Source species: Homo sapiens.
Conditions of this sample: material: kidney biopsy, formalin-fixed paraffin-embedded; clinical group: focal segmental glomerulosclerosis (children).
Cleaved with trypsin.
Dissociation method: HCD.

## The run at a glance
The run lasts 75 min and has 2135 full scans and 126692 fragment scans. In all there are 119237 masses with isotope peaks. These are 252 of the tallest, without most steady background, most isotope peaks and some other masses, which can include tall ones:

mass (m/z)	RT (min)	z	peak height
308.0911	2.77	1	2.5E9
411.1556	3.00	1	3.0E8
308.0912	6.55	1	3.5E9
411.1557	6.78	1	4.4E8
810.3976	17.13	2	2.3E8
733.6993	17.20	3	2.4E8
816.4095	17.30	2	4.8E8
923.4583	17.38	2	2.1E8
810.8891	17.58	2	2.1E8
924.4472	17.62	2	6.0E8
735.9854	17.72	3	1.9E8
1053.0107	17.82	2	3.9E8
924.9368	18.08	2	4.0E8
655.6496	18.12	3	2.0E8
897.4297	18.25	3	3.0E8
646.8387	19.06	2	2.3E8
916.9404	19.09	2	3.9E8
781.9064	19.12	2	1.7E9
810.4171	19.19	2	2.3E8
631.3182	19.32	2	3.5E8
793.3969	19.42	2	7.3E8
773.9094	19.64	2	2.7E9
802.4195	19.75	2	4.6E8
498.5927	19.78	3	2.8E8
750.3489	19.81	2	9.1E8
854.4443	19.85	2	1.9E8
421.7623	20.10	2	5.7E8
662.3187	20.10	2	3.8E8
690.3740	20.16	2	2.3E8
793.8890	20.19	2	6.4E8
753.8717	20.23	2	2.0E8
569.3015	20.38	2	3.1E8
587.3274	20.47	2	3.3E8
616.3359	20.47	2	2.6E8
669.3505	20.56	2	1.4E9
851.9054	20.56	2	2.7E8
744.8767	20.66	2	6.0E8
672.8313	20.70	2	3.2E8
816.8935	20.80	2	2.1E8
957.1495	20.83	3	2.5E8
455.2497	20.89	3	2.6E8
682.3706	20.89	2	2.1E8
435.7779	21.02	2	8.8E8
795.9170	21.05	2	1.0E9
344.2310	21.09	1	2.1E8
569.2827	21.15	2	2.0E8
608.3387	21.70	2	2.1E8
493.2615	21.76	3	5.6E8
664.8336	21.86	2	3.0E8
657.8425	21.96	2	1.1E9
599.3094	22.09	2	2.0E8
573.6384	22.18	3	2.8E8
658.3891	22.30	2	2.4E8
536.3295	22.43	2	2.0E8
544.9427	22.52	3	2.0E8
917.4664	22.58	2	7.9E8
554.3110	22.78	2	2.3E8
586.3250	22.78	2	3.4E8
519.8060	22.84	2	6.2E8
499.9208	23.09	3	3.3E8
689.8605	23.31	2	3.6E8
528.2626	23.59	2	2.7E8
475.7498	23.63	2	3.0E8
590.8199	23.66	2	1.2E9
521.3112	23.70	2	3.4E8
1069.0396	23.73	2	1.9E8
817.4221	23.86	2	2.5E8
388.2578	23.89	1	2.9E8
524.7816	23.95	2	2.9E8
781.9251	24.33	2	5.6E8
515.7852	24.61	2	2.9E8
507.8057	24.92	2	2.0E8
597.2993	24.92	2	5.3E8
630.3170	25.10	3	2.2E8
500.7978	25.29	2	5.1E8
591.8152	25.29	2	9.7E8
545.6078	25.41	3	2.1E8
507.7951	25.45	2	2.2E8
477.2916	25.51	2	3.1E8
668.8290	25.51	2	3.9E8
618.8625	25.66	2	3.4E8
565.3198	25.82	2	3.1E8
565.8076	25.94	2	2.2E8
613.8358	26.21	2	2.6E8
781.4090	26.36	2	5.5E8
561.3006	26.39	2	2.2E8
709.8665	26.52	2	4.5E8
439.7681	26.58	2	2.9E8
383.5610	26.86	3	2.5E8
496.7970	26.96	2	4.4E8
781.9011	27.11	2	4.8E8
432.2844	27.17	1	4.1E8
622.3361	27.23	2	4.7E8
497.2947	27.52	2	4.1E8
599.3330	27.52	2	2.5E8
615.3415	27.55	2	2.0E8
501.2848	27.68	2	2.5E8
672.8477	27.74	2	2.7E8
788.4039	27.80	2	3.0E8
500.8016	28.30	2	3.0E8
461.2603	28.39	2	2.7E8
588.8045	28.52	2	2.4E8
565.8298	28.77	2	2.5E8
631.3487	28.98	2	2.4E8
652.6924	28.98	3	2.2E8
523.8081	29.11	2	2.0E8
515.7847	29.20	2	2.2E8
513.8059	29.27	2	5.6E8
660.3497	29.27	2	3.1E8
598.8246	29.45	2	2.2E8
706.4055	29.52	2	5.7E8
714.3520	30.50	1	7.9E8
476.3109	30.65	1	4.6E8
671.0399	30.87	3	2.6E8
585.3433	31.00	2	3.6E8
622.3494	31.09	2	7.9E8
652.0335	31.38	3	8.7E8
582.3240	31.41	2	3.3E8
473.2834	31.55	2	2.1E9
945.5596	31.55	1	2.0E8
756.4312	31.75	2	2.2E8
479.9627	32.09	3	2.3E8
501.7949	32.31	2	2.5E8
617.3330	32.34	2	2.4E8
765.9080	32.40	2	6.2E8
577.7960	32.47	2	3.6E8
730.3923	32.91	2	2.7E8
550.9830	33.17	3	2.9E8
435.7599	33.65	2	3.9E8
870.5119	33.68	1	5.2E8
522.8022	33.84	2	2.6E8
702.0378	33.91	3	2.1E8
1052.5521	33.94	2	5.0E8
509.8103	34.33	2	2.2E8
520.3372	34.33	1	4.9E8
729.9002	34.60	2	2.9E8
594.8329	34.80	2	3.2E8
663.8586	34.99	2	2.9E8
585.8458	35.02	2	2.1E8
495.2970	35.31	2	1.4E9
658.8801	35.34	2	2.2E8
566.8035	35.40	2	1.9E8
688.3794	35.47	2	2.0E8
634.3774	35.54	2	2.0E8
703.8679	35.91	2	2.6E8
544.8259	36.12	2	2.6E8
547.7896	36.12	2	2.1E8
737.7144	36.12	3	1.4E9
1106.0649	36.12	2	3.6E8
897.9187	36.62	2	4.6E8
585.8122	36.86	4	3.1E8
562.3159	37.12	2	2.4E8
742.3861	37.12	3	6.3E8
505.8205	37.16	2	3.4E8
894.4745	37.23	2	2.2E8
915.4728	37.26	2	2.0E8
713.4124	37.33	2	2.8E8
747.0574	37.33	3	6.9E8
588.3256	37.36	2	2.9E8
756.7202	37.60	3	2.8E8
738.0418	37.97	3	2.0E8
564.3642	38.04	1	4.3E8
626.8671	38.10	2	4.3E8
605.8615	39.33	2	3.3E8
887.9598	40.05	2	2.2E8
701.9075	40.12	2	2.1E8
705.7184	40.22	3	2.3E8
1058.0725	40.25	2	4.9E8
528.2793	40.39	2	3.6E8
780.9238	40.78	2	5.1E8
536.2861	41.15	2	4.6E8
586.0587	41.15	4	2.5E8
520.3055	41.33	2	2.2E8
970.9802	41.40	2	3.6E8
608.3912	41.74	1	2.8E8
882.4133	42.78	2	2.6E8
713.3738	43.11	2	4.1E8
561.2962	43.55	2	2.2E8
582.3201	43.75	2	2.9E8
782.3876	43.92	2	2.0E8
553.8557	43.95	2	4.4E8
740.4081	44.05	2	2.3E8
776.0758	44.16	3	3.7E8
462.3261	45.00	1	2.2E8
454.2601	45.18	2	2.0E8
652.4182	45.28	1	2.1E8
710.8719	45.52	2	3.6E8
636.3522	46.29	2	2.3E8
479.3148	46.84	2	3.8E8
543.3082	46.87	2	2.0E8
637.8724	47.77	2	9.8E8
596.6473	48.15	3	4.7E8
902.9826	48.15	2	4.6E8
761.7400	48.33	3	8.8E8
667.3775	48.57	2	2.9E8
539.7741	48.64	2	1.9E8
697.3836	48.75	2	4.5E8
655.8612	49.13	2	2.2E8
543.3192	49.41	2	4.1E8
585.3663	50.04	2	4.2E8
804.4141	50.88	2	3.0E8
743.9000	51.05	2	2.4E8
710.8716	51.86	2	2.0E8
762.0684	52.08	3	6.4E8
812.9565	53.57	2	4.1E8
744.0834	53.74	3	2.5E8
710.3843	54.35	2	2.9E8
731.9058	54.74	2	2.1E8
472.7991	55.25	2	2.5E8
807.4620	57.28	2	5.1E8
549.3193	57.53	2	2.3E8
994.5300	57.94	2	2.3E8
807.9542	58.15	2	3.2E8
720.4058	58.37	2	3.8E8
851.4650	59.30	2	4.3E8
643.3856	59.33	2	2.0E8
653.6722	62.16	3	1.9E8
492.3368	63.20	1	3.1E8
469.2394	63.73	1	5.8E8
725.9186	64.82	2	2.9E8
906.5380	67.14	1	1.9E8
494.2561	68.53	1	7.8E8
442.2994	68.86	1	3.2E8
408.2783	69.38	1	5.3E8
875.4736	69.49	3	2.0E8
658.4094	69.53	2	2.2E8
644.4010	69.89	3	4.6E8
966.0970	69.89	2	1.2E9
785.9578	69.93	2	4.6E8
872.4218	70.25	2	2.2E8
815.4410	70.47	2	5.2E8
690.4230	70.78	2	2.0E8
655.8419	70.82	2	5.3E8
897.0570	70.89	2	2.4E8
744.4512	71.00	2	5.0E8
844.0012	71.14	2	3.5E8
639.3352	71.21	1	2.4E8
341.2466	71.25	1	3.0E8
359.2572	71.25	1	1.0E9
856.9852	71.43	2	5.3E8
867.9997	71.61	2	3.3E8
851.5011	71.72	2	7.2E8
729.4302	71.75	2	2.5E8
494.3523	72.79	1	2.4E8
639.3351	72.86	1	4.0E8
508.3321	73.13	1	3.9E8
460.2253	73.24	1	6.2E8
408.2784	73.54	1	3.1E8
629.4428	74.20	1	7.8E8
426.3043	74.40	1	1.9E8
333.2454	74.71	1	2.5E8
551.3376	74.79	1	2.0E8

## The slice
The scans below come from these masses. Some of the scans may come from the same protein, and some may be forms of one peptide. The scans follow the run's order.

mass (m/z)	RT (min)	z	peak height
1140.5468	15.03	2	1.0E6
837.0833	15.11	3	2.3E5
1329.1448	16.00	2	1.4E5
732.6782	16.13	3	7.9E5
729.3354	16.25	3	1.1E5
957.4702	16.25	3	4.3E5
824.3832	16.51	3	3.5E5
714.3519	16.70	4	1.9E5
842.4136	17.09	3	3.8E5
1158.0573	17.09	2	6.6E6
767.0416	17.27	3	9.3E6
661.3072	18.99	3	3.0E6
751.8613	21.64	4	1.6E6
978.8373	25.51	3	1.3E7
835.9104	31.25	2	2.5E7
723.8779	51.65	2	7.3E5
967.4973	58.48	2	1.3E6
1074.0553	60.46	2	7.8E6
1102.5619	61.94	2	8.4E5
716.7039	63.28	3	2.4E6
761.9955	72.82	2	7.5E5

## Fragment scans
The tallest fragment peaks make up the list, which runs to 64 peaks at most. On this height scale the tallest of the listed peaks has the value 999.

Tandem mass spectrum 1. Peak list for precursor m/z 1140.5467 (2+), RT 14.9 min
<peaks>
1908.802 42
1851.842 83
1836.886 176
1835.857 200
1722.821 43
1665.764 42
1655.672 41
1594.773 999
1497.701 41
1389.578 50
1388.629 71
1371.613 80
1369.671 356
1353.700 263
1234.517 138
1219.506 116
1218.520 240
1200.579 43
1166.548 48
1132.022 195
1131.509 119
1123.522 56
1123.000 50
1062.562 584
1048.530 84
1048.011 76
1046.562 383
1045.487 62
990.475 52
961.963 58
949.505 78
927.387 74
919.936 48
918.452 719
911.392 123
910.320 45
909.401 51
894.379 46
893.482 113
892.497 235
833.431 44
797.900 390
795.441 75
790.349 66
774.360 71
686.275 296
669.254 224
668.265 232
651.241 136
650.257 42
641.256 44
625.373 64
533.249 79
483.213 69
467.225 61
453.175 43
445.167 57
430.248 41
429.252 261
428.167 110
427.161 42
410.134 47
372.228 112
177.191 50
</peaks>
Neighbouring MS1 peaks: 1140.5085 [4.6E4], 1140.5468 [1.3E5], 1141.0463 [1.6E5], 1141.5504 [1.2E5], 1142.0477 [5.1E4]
Candidate: GENGSP(ox)GAPGAP(ox)GHP(ox)GPP(ox)GPVGPAGK - low, 40%; else GENGSP(ox)GAP(ox)GAPGHP(ox)GPP(ox)GPVGPAGK - very low, 20%; else GENGSP(ox)GAP(ox)GAP(ox)GHPGPP(ox)GPVGPAGK - very low, 10%
These differ only in where the modification sits.
Source protein: Collagen alpha-1(III) chain (COL3A1, P02461), if the peptide is right
Explained peaks, assuming the first: 372.228 (y4); 429.252 (y5); 625.373 (y7); 795.441 (y9); 892.497 (y10); 949.505 (y11); 1062.562 (y12); 1369.671 (y15); 1594.773 (y18); 797.900 (y18^2+); 833.431 (y19^2+); 918.452 (y21^2+); 961.963 (y22^2+); 990.475 (y23^2+); 445.167 (b5); 686.275 (b8); 911.392 (b11); 1218.520 (b14); 1655.672 (b19); 1851.842 (b21); 427.161 (b5-H2O); 668.265 (b8-H2O); 669.254 (b8-NH3); 1131.509 (prec-H2O^2+); 1132.022 (prec-NH3^2+); 467.225 (P(ox)GAPGA internal); 533.249 (PGAP(ox)GH internal)

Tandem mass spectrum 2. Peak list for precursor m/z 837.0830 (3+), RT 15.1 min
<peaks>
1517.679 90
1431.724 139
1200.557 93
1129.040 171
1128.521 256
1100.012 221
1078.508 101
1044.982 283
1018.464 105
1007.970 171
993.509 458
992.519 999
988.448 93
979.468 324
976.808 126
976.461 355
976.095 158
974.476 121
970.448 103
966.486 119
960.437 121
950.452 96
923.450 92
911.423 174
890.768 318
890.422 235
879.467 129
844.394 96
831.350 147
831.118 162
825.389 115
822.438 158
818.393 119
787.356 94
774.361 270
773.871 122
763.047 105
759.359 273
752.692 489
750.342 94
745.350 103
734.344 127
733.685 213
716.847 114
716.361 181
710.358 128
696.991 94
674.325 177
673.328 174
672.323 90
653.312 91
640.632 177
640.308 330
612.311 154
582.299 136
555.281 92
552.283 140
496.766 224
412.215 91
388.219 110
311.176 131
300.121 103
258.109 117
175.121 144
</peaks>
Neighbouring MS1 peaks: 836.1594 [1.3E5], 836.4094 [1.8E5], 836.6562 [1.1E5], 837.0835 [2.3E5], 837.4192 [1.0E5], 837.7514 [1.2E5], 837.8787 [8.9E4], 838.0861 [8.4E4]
Candidate: GPVGPSGP(ox)P(ox)GKDGTSGHP(ox)GPIGP(ox)P(ox)GPR - very low, 20%; else GPVGPSGP(ox)P(ox)GKDGTSGHP(ox)GPIGPP(ox)GP(ox)R - very low, 20%
These differ only in where the modification sits.
Source protein: Collagen alpha-1(III) chain (COL3A1, P02461), if the peptide is right
Explained peaks, assuming the first: 175.121 (y1); 555.281 (y5); 612.311 (y6); 822.438 (y8); 879.467 (y9); 992.519 (y10); 496.766 (y10^2+); 1431.724 (y15); 716.361 (y15^2+); 773.871 (y16^2+); 979.468 (y20^2+); 1007.970 (y21^2+); 1100.012 (y23^2+); 1128.521 (y24^2+); 752.692 (y24^3+); 311.176 (b4); 552.283 (b7); 1078.508 (b12); 1517.679 (b17); 759.359 (b17^2+); 844.394 (b19^2+); 970.448 (y20-H2O^2+); 653.312 (b15-H2O^2+); 750.342 (b17-H2O^2+); 258.109 (SGP(ox) internal)

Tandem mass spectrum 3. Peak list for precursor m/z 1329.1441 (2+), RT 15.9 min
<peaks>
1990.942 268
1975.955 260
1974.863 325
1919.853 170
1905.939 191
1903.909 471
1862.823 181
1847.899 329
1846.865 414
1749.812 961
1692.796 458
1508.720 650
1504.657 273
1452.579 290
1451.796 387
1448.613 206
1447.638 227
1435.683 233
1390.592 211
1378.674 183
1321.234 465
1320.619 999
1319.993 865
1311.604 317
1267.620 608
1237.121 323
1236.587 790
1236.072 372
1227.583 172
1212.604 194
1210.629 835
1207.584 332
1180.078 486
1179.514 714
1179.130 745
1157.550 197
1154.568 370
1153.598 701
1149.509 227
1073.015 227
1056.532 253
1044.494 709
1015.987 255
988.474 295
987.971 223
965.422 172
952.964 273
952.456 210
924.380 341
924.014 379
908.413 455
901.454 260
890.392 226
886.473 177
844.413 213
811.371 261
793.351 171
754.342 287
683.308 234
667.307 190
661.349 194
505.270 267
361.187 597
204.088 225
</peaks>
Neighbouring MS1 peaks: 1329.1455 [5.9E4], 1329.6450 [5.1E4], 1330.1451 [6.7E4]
Candidate: GEGGP(ox)P(ox)GVAGPP(ox)GGSGPAGPP(ox)GP(ox)QGVKGER - very low, 30%
Source protein: Collagen alpha-1(III) chain (COL3A1, P02461), if the peptide is right
Explained peaks: 361.187 (y3); 886.473 (y8); 1056.532 (y10); 1153.598 (y11); 1210.629 (y12); 1903.909 (y21); 952.456 (y21^2+); 987.971 (y22^2+); 1207.584 (y27^2+); 683.308 (b8); 754.342 (b9); 811.371 (b10); 908.413 (b11); 1447.638 (b18); 1504.657 (b19); 1227.583 (y28-NH3^2+); 793.351 (b10-H2O); 890.392 (b11-H2O); 1320.619 (prec-NH3^2+); 952.964 (y21^2+ iso1); 988.474 (y22^2+ iso1)

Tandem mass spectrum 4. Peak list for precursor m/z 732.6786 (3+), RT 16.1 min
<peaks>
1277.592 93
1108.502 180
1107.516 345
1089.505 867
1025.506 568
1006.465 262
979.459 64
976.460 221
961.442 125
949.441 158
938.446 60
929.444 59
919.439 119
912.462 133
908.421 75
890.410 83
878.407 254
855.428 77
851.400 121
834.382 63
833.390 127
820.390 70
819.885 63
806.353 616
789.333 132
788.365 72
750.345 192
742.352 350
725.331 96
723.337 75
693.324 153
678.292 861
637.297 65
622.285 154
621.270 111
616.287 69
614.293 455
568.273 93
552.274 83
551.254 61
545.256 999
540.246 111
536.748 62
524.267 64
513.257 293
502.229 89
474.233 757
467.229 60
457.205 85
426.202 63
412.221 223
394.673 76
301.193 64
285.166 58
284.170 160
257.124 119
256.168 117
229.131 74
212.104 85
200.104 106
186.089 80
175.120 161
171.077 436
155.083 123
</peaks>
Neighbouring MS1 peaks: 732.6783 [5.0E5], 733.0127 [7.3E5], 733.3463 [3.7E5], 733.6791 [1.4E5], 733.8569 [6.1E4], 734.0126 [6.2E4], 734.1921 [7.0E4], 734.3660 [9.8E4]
Candidate: GAAGP(ox)P(ox)GPP(ox)GAAGTP(ox)GLQGM(ox)P(ox)GER - low, 55%; else GAAGPP(ox)GP(ox)P(ox)GAAGTP(ox)GLQGM(ox)P(ox)GER - very low, 15%
These differ only in where the modification sits.
Source protein: Collagen alpha-1(III) chain (COL3A1, P02461), if the peptide is right
Explained peaks, assuming the first: 175.120 (y1); 474.233 (y4); 621.270 (y5); 678.292 (y6); 806.353 (y7); 919.439 (y8); 976.460 (y9); 1089.505 (y10); 545.256 (y10^2+); 200.104 (b3); 257.124 (b4); 540.246 (b7); 637.297 (b8); 750.345 (b9); 878.407 (b11); 949.441 (b12); 1006.465 (b13); 1107.516 (b14); 1277.592 (b16); 457.205 (y4-NH3); 614.293 (y6-CH4SO); 742.352 (y7-CH4SO); 394.673 (y7-H2O^2+); 912.462 (y9-CH4SO); 1025.506 (y10-CH4SO); 513.257 (y10-CH4SO^2+); 536.748 (y10-NH3^2+); 819.885 (y17-H2O^2+); 961.442 (y20-H2O^2+); 229.131 (a4); 155.083 (GP internal); 171.077 (GP(ox) internal); 186.089 (QG internal); 412.221 (P(ox)GLQ internal); 467.229 (PP(ox)GAAG internal); 820.390 (y17-H2O^2+ iso1)

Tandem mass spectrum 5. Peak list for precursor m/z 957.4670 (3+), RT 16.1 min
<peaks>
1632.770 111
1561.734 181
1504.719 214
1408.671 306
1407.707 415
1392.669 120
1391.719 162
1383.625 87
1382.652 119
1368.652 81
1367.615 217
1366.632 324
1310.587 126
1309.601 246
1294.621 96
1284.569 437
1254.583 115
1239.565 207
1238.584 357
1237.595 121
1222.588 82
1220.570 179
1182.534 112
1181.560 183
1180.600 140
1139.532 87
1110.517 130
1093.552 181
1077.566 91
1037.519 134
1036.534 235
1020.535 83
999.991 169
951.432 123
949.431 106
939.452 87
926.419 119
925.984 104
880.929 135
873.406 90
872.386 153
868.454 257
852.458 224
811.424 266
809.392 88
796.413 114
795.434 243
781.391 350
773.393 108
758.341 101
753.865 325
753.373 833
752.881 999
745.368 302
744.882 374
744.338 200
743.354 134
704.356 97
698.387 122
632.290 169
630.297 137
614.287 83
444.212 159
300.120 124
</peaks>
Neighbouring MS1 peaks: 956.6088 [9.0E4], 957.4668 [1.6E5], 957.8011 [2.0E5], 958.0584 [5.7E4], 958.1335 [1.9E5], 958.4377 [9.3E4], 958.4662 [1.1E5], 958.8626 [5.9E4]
Candidate: GAP(ox)GEKGEGGP(ox)P(ox)GVAGPP(ox)GGSGP(ox)AGPP(ox)GPQGVK - very low, 25%; else GAP(ox)GEKGEGGP(ox)P(ox)GVAGPP(ox)GGSGPAGP(ox)P(ox)GPQGVK - very low, 10%
These differ only in where the modification sits.
Source protein: Collagen alpha-1(III) chain (COL3A1, P02461), if the peptide is right
Explained peaks, assuming the first: 698.387 (y7); 795.434 (y8); 852.458 (y9); 1036.534 (y11); 1093.552 (y12); 1180.600 (y13); 1237.595 (y14); 1294.621 (y15); 1407.707 (y16); 704.356 (y16^2+); 1504.719 (y17); 752.881 (y17^2+); 1561.734 (y18); 781.391 (y18^2+); 1632.770 (y19); 1238.584 (b14); 1309.601 (b15); 1366.632 (b16); 1220.570 (b29^2+); 1284.569 (b30^2+); 951.432 (b11-H2O); 300.120 (P(ox)GE internal); 444.212 (EKGE internal)

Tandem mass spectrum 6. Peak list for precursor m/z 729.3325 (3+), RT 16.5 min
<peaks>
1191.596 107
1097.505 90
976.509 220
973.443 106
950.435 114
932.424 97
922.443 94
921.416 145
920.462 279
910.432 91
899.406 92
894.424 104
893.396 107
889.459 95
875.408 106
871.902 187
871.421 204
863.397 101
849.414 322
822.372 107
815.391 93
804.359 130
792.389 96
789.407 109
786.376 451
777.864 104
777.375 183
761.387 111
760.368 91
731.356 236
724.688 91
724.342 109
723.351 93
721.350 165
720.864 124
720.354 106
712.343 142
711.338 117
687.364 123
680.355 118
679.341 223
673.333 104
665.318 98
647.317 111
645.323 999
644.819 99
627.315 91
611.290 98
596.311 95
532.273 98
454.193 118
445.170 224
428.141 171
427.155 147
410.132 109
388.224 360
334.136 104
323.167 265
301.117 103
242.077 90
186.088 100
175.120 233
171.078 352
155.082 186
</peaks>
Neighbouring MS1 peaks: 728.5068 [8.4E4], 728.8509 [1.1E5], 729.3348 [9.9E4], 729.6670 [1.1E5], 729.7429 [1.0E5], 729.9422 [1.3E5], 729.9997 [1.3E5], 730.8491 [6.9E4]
Candidate: GSDGQP(ox)GP(ox)P(ox)GPP(ox)GTAGFP(ox)GSP(ox)GAK - very low, 35%
Source protein: Collagen alpha-1(III) chain (COL3A1, P02461), if the peptide is right
Explained peaks: 388.224 (y4); 532.273 (y6); 645.323 (y7); 323.167 (y7^2+); 792.389 (y8); 849.414 (y9); 920.462 (y10); 1191.596 (y13); 644.819 (y14^2+); 673.333 (y15^2+); 786.376 (y17^2+); 871.421 (y19^2+); 445.170 (b5); 627.315 (y7-H2O); 721.350 (y16-NH3^2+); 777.375 (y17-H2O^2+); 777.864 (y17-NH3^2+); 242.077 (b3-H2O); 427.155 (b5-H2O); 428.141 (b5-NH3); 155.082 (GP internal); 171.078 (P(ox)G internal); 186.088 (GQ internal); 301.117 (DGQ internal)

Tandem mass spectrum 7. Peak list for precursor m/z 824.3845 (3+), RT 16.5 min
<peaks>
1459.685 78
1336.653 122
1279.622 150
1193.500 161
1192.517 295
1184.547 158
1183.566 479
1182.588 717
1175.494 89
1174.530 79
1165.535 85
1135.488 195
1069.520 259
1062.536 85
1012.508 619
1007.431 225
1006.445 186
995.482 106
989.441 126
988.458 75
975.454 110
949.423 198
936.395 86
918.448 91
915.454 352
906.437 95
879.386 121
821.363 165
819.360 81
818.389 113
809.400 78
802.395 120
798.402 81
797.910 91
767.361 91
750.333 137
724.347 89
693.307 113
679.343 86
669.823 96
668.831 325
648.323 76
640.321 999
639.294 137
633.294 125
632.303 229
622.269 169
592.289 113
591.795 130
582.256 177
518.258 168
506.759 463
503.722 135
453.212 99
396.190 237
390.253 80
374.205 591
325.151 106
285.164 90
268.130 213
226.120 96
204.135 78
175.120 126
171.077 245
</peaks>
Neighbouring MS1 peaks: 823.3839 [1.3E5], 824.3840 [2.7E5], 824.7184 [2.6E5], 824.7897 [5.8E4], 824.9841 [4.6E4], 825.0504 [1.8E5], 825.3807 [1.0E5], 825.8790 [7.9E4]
Candidate: GEP(ox)GP(ox)QGH(ox)AGAQGPP(ox)GPP(ox)GINGSP(ox)GGK - low, 40%
Source protein: Collagen alpha-1(III) chain (COL3A1, P02461), if the peptide is right
Explained peaks: 204.135 (y2); 374.205 (y4); 518.258 (y6); 632.303 (y7); 802.395 (y9); 915.454 (y10); 1012.508 (y11); 506.759 (y11^2+); 1069.520 (y12); 1182.588 (y13); 591.795 (y13^2+); 1279.622 (y14); 640.321 (y14^2+); 1336.653 (y15); 668.831 (y15^2+); 936.395 (b10); 1007.431 (b11); 1135.488 (b12); 1192.517 (b13); 995.482 (y11-NH3); 1165.535 (y13-NH3); 724.347 (y16-NH3^2+); 1175.494 (b13-NH3); 818.389 (prec-H2O^3+); 171.077 (P(ox)G internal); 268.130 (GPP(ox) internal); 325.151 (GPP(ox)G internal); 396.190 (QGPP(ox) internal)

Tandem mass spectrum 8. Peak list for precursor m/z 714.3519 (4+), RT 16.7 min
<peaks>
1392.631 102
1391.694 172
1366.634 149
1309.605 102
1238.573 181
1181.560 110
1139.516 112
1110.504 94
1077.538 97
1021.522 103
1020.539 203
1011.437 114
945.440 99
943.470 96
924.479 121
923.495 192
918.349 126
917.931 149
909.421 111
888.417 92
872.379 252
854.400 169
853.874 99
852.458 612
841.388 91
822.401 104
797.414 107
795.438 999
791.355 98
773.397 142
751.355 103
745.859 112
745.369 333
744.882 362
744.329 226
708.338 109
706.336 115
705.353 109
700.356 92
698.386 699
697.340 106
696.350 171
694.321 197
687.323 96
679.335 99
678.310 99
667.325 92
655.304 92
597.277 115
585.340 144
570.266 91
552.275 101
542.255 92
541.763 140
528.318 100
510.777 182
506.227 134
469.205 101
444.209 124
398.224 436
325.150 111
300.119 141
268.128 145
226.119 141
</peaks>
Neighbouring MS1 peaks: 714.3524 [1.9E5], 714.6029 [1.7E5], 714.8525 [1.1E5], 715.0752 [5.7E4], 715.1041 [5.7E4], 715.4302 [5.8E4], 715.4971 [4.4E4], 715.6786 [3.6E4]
Candidate: GAP(ox)GEKGEGGP(ox)P(ox)GVAGPP(ox)GGSGPAGPP(ox)GPQGVK - very low, 25%
Source protein: Collagen alpha-1(III) chain (COL3A1, P02461), if the peptide is right
Explained peaks: 528.318 (y5); 585.340 (y6); 698.386 (y7); 795.438 (y8); 398.224 (y8^2+); 852.458 (y9); 923.495 (y10); 1020.539 (y11); 510.777 (y11^2+); 1391.694 (y16); 696.350 (y16^2+); 744.882 (y17^2+); 773.397 (y18^2+); 943.470 (y22^2+); 909.421 (y31^3+); 1139.516 (b13); 1238.573 (b14); 1309.605 (b15); 655.304 (b15^2+); 1366.634 (b16); 917.931 (b22^2+); 226.119 (PQ internal); 268.128 (GPP(ox) internal); 300.119 (P(ox)GE internal); 325.150 (GPP(ox)G internal); 444.209 (EKGE internal); 469.205 (PP(ox)GGSG internal); 552.275 (P(ox)GPQGV internal)

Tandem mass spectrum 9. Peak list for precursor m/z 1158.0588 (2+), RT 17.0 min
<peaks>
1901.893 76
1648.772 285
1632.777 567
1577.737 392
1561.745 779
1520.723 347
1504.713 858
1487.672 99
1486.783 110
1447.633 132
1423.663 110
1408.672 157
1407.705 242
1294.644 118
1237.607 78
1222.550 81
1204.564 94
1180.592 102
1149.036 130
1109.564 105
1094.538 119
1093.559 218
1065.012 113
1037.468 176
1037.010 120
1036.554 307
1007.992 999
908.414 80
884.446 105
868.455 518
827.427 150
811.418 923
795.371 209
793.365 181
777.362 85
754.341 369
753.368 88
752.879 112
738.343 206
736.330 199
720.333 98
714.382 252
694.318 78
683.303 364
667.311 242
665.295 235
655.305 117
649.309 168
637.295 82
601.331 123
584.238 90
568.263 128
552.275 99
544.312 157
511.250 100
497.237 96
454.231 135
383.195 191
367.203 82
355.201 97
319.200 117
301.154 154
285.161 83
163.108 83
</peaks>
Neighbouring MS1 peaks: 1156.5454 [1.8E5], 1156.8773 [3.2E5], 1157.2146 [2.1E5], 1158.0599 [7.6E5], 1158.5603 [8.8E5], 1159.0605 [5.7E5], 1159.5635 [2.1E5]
Candidate: unidentified

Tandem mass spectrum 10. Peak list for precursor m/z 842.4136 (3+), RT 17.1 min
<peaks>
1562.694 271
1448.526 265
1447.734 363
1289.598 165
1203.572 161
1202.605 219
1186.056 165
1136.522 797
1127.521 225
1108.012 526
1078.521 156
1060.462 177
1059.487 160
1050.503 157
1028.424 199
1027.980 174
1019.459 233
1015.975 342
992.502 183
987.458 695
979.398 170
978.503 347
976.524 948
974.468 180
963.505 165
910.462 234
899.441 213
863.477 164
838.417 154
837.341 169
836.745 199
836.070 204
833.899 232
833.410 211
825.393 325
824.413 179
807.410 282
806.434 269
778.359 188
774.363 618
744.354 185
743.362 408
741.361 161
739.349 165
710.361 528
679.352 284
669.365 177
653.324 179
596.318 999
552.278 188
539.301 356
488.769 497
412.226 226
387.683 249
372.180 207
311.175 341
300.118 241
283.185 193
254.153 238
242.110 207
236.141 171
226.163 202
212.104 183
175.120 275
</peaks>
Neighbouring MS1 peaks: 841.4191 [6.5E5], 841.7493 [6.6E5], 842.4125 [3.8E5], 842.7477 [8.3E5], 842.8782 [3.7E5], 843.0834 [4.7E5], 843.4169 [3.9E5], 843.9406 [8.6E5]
Candidate: unidentified

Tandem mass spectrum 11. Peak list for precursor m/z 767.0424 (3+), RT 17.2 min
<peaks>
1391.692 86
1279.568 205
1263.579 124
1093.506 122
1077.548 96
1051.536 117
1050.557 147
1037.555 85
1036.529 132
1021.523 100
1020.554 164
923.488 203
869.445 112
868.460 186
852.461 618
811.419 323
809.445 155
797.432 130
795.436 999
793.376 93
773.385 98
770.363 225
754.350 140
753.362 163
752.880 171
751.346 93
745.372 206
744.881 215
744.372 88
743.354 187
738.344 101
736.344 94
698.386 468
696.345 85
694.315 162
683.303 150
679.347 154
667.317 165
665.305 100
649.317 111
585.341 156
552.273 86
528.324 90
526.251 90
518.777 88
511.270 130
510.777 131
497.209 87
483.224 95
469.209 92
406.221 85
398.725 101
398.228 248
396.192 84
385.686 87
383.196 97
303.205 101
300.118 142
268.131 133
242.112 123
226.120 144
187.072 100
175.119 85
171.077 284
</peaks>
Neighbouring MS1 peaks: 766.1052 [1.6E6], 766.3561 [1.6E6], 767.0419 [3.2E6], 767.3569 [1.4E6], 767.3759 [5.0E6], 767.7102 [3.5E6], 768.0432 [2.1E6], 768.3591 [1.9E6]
Candidate: GEGGP(ox)P(ox)GVAGPP(ox)GGSGPAGPP(ox)GPQGVK - low, 55%; else GEGGPP(ox)GVAGP(ox)P(ox)GGSGPAGPP(ox)GPQGVK - very low, 15%
These differ only in where the modification sits.
Source protein: Collagen alpha-1(III) chain (COL3A1, P02461), if the peptide is right
Explained peaks, assuming the first: 303.205 (y3); 528.324 (y5); 585.341 (y6); 698.386 (y7); 795.436 (y8); 398.228 (y8^2+); 852.461 (y9); 923.488 (y10); 1020.554 (y11); 510.777 (y11^2+); 1077.548 (y12); 1391.692 (y16); 696.345 (y16^2+); 744.881 (y17^2+); 773.385 (y18^2+); 187.072 (b2); 683.303 (b8); 754.350 (b9); 1279.568 (b16); 171.077 (GP(ox) internal); 226.120 (PQ internal); 268.131 (GPP(ox) internal); 383.196 (P(ox)P(ox)GV internal); 396.192 (P(ox)GPQ internal); 469.209 (PP(ox)GGSG internal)

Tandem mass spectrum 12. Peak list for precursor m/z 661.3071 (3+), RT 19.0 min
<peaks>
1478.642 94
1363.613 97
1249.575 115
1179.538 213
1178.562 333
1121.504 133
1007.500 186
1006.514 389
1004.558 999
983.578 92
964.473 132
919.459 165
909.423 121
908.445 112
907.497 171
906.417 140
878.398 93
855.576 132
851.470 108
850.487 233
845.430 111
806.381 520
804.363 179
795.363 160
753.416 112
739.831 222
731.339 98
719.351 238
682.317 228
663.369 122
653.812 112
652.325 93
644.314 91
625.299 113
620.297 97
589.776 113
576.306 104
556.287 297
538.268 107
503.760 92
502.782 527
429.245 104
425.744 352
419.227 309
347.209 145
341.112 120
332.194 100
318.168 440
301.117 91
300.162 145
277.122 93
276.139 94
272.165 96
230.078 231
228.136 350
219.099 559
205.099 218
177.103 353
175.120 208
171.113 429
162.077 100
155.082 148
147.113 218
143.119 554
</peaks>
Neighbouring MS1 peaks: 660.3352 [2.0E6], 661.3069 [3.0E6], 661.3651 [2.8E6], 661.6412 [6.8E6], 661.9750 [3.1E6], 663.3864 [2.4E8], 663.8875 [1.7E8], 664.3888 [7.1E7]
Candidate: ERM(ox)SQVMREWEEAER - moderate, 80%; else ERMSQVM(ox)REWEEAER - very low, 10%
These differ only in where the modification sits.
Source protein: Amyloid-beta precursor protein (APP, P05067)
Explained peaks, assuming the first: 175.120 (y1); 878.398 (b7); 1478.642 (b11); 739.831 (b11^2+); 804.363 (b12^2+); 795.363 (b12-H2O^2+)

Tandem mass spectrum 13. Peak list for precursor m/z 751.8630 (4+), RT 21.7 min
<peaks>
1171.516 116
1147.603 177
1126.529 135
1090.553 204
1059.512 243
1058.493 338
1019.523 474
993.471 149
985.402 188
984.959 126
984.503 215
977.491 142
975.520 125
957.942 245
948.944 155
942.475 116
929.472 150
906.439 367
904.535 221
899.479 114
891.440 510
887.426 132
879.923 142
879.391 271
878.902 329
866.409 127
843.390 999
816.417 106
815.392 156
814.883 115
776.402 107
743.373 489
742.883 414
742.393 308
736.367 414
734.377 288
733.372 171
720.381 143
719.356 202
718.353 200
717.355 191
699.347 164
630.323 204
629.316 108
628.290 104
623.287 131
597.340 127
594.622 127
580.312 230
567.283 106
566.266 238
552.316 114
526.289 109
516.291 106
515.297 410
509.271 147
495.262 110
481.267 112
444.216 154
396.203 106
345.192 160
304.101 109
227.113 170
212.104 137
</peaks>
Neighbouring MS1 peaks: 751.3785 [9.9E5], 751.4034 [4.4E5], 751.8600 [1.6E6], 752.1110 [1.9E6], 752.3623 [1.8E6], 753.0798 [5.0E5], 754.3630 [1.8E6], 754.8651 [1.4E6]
Candidate: GP(ox)P(ox)GPQGLP(ox)GLAGTAGEP(ox)GRDGNP(ox)GSDGLP(ox)GR - very low, 20%; else GPP(ox)GP(ox)QGLP(ox)GLAGTAGEP(ox)GRDGNP(ox)GSDGLP(ox)GR - very low, 20%
These differ only in where the modification sits.
Source protein: Collagen alpha-1(III) chain (COL3A1, P02461), if the peptide is right
Explained peaks, assuming the first: 345.192 (y3); 515.297 (y5); 630.323 (y6); 717.355 (y7); 887.426 (y9); 444.216 (y9^2+); 1058.493 (y11); 814.883 (y16^2+); 843.390 (y17^2+); 878.902 (y18^2+); 957.942 (y20^2+); 719.356 (y23^3+); 566.266 (b6); 623.287 (b7); 736.367 (b8); 906.439 (b10); 1019.523 (b11); 1090.553 (b12); 1147.603 (b13); 1059.512 (b23^2+); 699.347 (y7-H2O); 948.944 (y20-H2O^2+); 984.959 (y21-NH3^2+); 1126.529 (y24-NH3^2+); 718.353 (b8-H2O); 993.471 (b22-H2O^2+); 815.392 (y16^2+ iso1)

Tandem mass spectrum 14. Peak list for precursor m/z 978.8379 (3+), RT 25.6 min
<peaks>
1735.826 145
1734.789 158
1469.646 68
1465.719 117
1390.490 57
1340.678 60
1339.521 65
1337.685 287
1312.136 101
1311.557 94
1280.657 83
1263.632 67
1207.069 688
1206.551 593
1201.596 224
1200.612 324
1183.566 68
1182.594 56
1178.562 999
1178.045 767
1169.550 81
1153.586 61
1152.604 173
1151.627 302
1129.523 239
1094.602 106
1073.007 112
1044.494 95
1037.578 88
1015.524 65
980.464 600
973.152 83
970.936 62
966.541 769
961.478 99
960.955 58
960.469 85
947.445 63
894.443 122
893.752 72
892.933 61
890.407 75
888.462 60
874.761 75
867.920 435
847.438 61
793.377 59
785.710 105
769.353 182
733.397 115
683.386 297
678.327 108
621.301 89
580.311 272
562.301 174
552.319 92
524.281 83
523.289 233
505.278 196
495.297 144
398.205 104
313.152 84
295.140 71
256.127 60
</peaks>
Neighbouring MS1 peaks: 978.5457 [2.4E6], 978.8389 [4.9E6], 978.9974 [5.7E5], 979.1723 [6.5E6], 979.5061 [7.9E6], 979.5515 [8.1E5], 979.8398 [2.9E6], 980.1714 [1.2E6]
Candidate: GPTGPIGPP(ox)GPAGQPGDKGEGGAP(ox)GLP(ox)GIAGPR - very low, 35%
Source protein: Collagen alpha-1(III) chain (COL3A1, P02461), if the peptide is right
Explained peaks: 683.386 (y7); 966.541 (y10); 1037.578 (y11); 1094.602 (y12); 1151.627 (y13); 1280.657 (y14); 1337.685 (y15); 733.397 (y16^2+); 256.127 (b3); 313.152 (b4); 523.289 (b6); 580.311 (b7); 847.438 (b10); 1015.524 (b12); 1200.612 (b14); 1263.632 (y14-NH3); 295.140 (b4-H2O); 505.278 (b6-H2O); 562.301 (b7-H2O); 1182.594 (b14-H2O); 495.297 (a6); 552.319 (a7); 973.152 (prec-NH3^3+); 398.205 (PGDK internal)

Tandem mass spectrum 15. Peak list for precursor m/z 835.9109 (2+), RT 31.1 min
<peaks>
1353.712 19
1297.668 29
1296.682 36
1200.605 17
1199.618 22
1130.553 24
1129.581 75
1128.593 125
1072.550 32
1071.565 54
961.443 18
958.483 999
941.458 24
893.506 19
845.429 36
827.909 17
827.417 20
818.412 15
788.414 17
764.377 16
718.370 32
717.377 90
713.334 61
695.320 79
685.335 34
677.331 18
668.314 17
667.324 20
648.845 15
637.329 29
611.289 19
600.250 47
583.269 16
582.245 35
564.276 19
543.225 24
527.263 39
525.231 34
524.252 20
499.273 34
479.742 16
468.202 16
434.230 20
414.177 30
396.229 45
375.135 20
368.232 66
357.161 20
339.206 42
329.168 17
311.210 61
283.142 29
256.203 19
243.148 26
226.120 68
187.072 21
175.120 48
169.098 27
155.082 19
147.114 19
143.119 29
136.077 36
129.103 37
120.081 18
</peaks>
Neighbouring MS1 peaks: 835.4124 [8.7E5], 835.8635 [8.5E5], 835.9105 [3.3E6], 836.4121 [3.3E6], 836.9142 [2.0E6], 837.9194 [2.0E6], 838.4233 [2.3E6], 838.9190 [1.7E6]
Candidate: GEMGPAGIP(ox)GAPGLM(ox)GAR - low, 40%
Source protein: Collagen alpha-1(III) chain (COL3A1, P02461), if the peptide is right
Explained peaks: 175.120 (y1); 717.377 (y7); 788.414 (y8); 845.429 (y9); 958.483 (y10); 479.742 (y10^2+); 1071.565 (y11); 1128.593 (y12); 1199.618 (y13); 1296.682 (y14); 648.845 (y14^2+); 1353.712 (y15); 187.072 (b2); 375.135 (b4); 543.225 (b6); 600.250 (b7); 713.334 (b8); 941.458 (y10-NH3); 582.245 (b7-H2O); 695.320 (b8-H2O); 685.335 (a8); 155.082 (GP internal); 169.098 (PA internal); 226.120 (GPA internal); 283.142 (GPAG internal); 339.206 (PAGI internal); 357.161 (MGPA internal)

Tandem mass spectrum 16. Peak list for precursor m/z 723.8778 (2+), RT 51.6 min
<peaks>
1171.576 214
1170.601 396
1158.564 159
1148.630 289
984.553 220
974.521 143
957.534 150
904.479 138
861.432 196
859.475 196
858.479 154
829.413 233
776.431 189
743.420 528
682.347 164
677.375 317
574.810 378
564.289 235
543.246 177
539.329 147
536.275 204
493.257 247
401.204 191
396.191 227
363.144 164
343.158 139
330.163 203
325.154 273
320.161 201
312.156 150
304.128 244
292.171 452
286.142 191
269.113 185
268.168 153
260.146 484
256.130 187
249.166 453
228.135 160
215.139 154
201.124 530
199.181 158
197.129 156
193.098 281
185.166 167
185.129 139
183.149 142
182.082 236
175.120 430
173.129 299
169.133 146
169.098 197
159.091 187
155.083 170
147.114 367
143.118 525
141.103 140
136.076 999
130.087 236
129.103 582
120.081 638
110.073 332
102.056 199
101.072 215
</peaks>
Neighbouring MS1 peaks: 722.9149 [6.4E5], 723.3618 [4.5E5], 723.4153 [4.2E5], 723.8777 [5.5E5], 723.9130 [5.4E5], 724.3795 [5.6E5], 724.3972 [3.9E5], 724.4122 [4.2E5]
Candidate: (fo)-GAVSAEQVIAGFNR - high, 85%
Source protein: Prefoldin subunit 2 (PFDN2, Q9UHV9)
Explained peaks: 175.120 (y1); 493.257 (y4); 564.289 (y5); 677.375 (y6); 776.431 (y7); 256.130 (b3); 343.158 (b4); 543.246 (b6); 1158.564 (b12); 325.154 (b4-H2O); 396.191 (b5-H2O); 228.135 (a3); 101.072 (imm Q); 102.056 (imm E); 120.081 (imm F)

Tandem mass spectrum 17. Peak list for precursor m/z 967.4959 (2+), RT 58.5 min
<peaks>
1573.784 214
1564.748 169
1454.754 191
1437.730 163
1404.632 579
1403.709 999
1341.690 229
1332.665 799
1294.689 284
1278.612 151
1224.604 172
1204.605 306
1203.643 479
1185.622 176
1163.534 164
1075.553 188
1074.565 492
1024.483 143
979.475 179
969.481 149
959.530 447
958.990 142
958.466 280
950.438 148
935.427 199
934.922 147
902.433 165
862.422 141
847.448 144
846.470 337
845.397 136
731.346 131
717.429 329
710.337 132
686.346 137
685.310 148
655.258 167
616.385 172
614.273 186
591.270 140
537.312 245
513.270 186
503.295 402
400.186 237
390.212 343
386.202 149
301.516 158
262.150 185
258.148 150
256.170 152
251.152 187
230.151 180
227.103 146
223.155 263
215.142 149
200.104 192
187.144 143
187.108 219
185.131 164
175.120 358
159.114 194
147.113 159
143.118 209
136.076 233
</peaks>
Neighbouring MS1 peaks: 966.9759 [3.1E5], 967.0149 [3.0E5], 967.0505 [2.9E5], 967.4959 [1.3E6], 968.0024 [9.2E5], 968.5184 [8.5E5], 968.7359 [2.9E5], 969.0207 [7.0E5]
Candidate: SVSSGLAEEDLETLLQSR - very high, 99%
Source protein: Citramalyl-CoA lyase, mitochondrial (CLYBL, Q8N0X4)
Explained peaks: 175.120 (y1); 262.150 (y2); 390.212 (y3); 503.295 (y4); 616.385 (y5); 717.429 (y6); 846.470 (y7); 1074.565 (y9); 1203.643 (y10); 1332.665 (y11); 1403.709 (y12); 1573.784 (y14); 187.108 (b2); 731.346 (b8); 1185.622 (y10-H2O); 400.186 (b5-H2O); 513.270 (b6-H2O); 159.114 (a2); 958.466 (prec-H2O^2+); 958.990 (prec-NH3^2+); 185.131 (LA internal)

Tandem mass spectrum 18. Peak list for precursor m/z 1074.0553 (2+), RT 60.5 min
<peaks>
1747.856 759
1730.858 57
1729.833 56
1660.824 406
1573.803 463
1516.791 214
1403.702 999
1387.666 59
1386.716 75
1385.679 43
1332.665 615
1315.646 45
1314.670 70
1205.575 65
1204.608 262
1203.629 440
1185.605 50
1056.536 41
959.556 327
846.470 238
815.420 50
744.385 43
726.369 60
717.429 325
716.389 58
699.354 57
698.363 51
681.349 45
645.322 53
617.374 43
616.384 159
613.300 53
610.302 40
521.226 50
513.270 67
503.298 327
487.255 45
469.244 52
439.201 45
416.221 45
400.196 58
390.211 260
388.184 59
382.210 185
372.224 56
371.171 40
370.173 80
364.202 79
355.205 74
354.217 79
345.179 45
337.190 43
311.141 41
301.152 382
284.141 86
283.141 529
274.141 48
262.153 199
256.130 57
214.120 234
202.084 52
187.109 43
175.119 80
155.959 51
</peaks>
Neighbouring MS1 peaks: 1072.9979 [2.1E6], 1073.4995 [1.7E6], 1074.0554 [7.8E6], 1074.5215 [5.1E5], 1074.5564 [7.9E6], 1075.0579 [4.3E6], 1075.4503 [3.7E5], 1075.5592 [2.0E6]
Relative to scan 17, the neutral mass is about 213.12 Da heavier. Shared peaks include that scan's y4, y5, y6, y7, y10, y11, y12 and y14.
Candidate: VNSVSSGLAEEDLETLLQSR - very high, 99%
Source protein: Citramalyl-CoA lyase, mitochondrial (CLYBL, Q8N0X4)
Explained peaks: 175.119 (y1); 262.153 (y2); 390.211 (y3); 503.298 (y4); 616.384 (y5); 717.429 (y6); 846.470 (y7); 959.556 (y8); 1203.629 (y10); 1332.665 (y11); 1403.702 (y12); 1516.791 (y13); 1573.803 (y14); 1660.824 (y15); 1747.856 (y16); 214.120 (b2); 301.152 (b3); 487.255 (b5); 744.385 (b8); 815.420 (b9); 1185.605 (y10-H2O); 1314.670 (y11-H2O); 1315.646 (y11-NH3); 1385.679 (y12-H2O); 1729.833 (y16-H2O); 1730.858 (y16-NH3); 283.141 (b3-H2O); 382.210 (b4-H2O); 469.244 (b5-H2O); 613.300 (b7-H2O); 726.369 (b8-H2O); 187.109 (SV internal); 202.084 (NS internal); 256.130 (SVS-H2O internal); 274.141 (SVS internal); 345.179 (SSGL internal); 388.184 (NSVS internal)

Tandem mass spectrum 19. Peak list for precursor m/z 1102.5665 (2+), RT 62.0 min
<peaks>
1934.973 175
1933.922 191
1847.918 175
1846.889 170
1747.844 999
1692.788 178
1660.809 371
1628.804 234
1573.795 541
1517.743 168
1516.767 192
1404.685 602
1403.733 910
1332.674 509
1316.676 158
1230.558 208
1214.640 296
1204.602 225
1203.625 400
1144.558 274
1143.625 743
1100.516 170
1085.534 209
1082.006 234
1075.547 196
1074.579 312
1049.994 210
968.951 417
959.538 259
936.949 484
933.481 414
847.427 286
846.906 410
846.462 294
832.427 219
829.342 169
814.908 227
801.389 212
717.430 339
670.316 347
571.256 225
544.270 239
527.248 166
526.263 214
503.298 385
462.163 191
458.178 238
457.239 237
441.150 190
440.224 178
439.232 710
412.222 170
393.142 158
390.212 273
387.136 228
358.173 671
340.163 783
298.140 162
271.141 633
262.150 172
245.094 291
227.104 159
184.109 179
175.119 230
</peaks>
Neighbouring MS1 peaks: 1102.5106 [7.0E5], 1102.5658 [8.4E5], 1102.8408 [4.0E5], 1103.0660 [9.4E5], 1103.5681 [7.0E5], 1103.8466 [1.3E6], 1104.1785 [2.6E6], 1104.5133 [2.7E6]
Relative to scan 18, the neutral mass is about 57.02 Da heavier. The peaks in common include scan 18's y7, y8, y10, y11, y13, y14, y15 and y16. Moved by the same mass: that scan's b2 to 271.141, b3 to 358.173, b5 to 544.270.
Candidate: (cam)-VNSVSSGLAEEDLETLLQSR - moderate, 70%
Source protein: Citramalyl-CoA lyase, mitochondrial (CLYBL, Q8N0X4), if the peptide is right
Explained peaks: 175.119 (y1); 262.150 (y2); 390.212 (y3); 503.298 (y4); 717.430 (y6); 846.462 (y7); 959.538 (y8); 1074.579 (y9); 1203.625 (y10); 1332.674 (y11); 1516.767 (y13); 1573.795 (y14); 1660.809 (y15); 1747.844 (y16); 271.141 (b2); 358.173 (b3); 457.239 (b4); 544.270 (b5); 340.163 (b3-H2O); 439.232 (b4-H2O); 526.263 (b5-H2O); 527.248 (b5-NH3); 670.316 (b7-H2O)

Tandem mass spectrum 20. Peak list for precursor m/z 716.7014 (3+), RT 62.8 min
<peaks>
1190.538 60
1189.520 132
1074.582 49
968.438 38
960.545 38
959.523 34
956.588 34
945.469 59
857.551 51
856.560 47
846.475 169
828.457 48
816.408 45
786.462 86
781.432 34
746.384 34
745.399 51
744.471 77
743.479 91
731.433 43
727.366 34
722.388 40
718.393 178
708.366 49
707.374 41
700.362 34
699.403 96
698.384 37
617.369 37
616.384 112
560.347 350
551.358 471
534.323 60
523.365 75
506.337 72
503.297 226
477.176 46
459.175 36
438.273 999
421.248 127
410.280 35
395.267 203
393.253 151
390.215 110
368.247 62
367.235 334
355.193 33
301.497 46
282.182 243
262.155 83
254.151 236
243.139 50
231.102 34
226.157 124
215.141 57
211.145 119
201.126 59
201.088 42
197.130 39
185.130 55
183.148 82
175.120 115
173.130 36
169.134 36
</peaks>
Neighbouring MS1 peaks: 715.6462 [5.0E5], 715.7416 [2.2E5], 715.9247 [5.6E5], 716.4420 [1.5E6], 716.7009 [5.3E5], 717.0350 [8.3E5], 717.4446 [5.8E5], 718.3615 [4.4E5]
Compared with scan 18, the neutral mass is about 0.99 Da heavier. The peaks in common include that scan's y1, y2, y3, y4, y5 and y7. Moved by the same mass: that scan's b9 to 816.408.
Candidate: VN(deam)SVSSGLAEEDLETLLQSR - high, 90%
Source protein: Citramalyl-CoA lyase, mitochondrial (CLYBL, Q8N0X4)
Explained peaks: 175.120 (y1); 262.155 (y2); 390.215 (y3); 503.297 (y4); 616.384 (y5); 846.475 (y7); 1074.582 (y9); 816.408 (b9); 945.469 (b10); 1189.520 (b12); 699.403 (y6-H2O); 828.457 (y7-H2O); 727.366 (b8-H2O)

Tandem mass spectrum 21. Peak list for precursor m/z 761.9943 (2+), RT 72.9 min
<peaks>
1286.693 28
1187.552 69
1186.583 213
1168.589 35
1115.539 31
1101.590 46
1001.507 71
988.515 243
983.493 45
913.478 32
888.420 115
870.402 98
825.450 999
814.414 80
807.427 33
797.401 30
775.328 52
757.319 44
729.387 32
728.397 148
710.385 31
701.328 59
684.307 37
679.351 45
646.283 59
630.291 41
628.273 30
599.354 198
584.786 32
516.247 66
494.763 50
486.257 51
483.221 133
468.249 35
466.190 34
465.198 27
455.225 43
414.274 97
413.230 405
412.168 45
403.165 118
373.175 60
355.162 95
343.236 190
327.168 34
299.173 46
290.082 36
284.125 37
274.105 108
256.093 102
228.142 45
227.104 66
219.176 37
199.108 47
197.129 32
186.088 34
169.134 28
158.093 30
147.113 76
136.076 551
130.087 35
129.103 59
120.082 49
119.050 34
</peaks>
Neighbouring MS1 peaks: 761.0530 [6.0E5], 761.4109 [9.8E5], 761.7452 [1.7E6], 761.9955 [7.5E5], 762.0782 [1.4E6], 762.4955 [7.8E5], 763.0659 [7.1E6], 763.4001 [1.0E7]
Candidate: none found

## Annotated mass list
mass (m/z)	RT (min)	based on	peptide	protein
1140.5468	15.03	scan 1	GENGSP(ox)GAPGAP(ox)GHP(ox)GPP(ox)GPVGPAGK (only a guess)	COL3A1, if the peptide is right
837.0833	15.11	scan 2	GPVGPSGP(ox)P(ox)GKDGTSGHP(ox)GPIGP(ox)P(ox)GPR (only a guess)	COL3A1, if the peptide is right
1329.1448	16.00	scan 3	GEGGP(ox)P(ox)GVAGPP(ox)GGSGPAGPP(ox)GP(ox)QGVKGER (only a guess)	COL3A1, if the peptide is right
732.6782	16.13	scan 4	GAAGP(ox)P(ox)GPP(ox)GAAGTP(ox)GLQGM(ox)P(ox)GER (uncertain)	COL3A1, if the peptide is right
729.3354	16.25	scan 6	GSDGQP(ox)GP(ox)P(ox)GPP(ox)GTAGFP(ox)GSP(ox)GAK (only a guess)	COL3A1, if the peptide is right
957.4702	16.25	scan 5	GAP(ox)GEKGEGGP(ox)P(ox)GVAGPP(ox)GGSGP(ox)AGPP(ox)GPQGVK (only a guess)	COL3A1, if the peptide is right
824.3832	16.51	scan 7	GEP(ox)GP(ox)QGH(ox)AGAQGPP(ox)GPP(ox)GINGSP(ox)GGK (only a guess)	COL3A1, if the peptide is right
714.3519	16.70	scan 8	GAP(ox)GEKGEGGP(ox)P(ox)GVAGPP(ox)GGSGPAGPP(ox)GPQGVK (only a guess)	COL3A1, if the peptide is right
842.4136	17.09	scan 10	unknown	-
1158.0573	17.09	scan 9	unknown	-
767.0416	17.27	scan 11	GEGGP(ox)P(ox)GVAGPP(ox)GGSGPAGPP(ox)GPQGVK (uncertain)	COL3A1, if the peptide is right
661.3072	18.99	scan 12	ERM(ox)SQVMREWEEAER (site uncertain)	APP
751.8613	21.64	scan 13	GP(ox)P(ox)GPQGLP(ox)GLAGTAGEP(ox)GRDGNP(ox)GSDGLP(ox)GR (only a guess)	COL3A1, if the peptide is right
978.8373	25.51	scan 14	GPTGPIGPP(ox)GPAGQPGDKGEGGAP(ox)GLP(ox)GIAGPR (only a guess)	COL3A1, if the peptide is right
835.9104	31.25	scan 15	GEMGPAGIP(ox)GAPGLM(ox)GAR (only a guess)	COL3A1, if the peptide is right
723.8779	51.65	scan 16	(fo)-GAVSAEQVIAGFNR	PFDN2
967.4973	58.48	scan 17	SVSSGLAEEDLETLLQSR	CLYBL
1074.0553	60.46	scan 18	VNSVSSGLAEEDLETLLQSR	CLYBL
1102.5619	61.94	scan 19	(cam)-VNSVSSGLAEEDLETLLQSR (uncertain)	CLYBL, if the peptide is right
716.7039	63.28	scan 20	VN(deam)SVSSGLAEEDLETLLQSR	CLYBL
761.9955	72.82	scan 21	unknown	-

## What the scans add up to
- Scans 17, 18 and 20: 2 peptides of Citramalyl-CoA lyase, mitochondrial (CLYBL, Q8N0X4). These scans cover residues 108-127 of its 340 residues. Scan 19 may belong here too.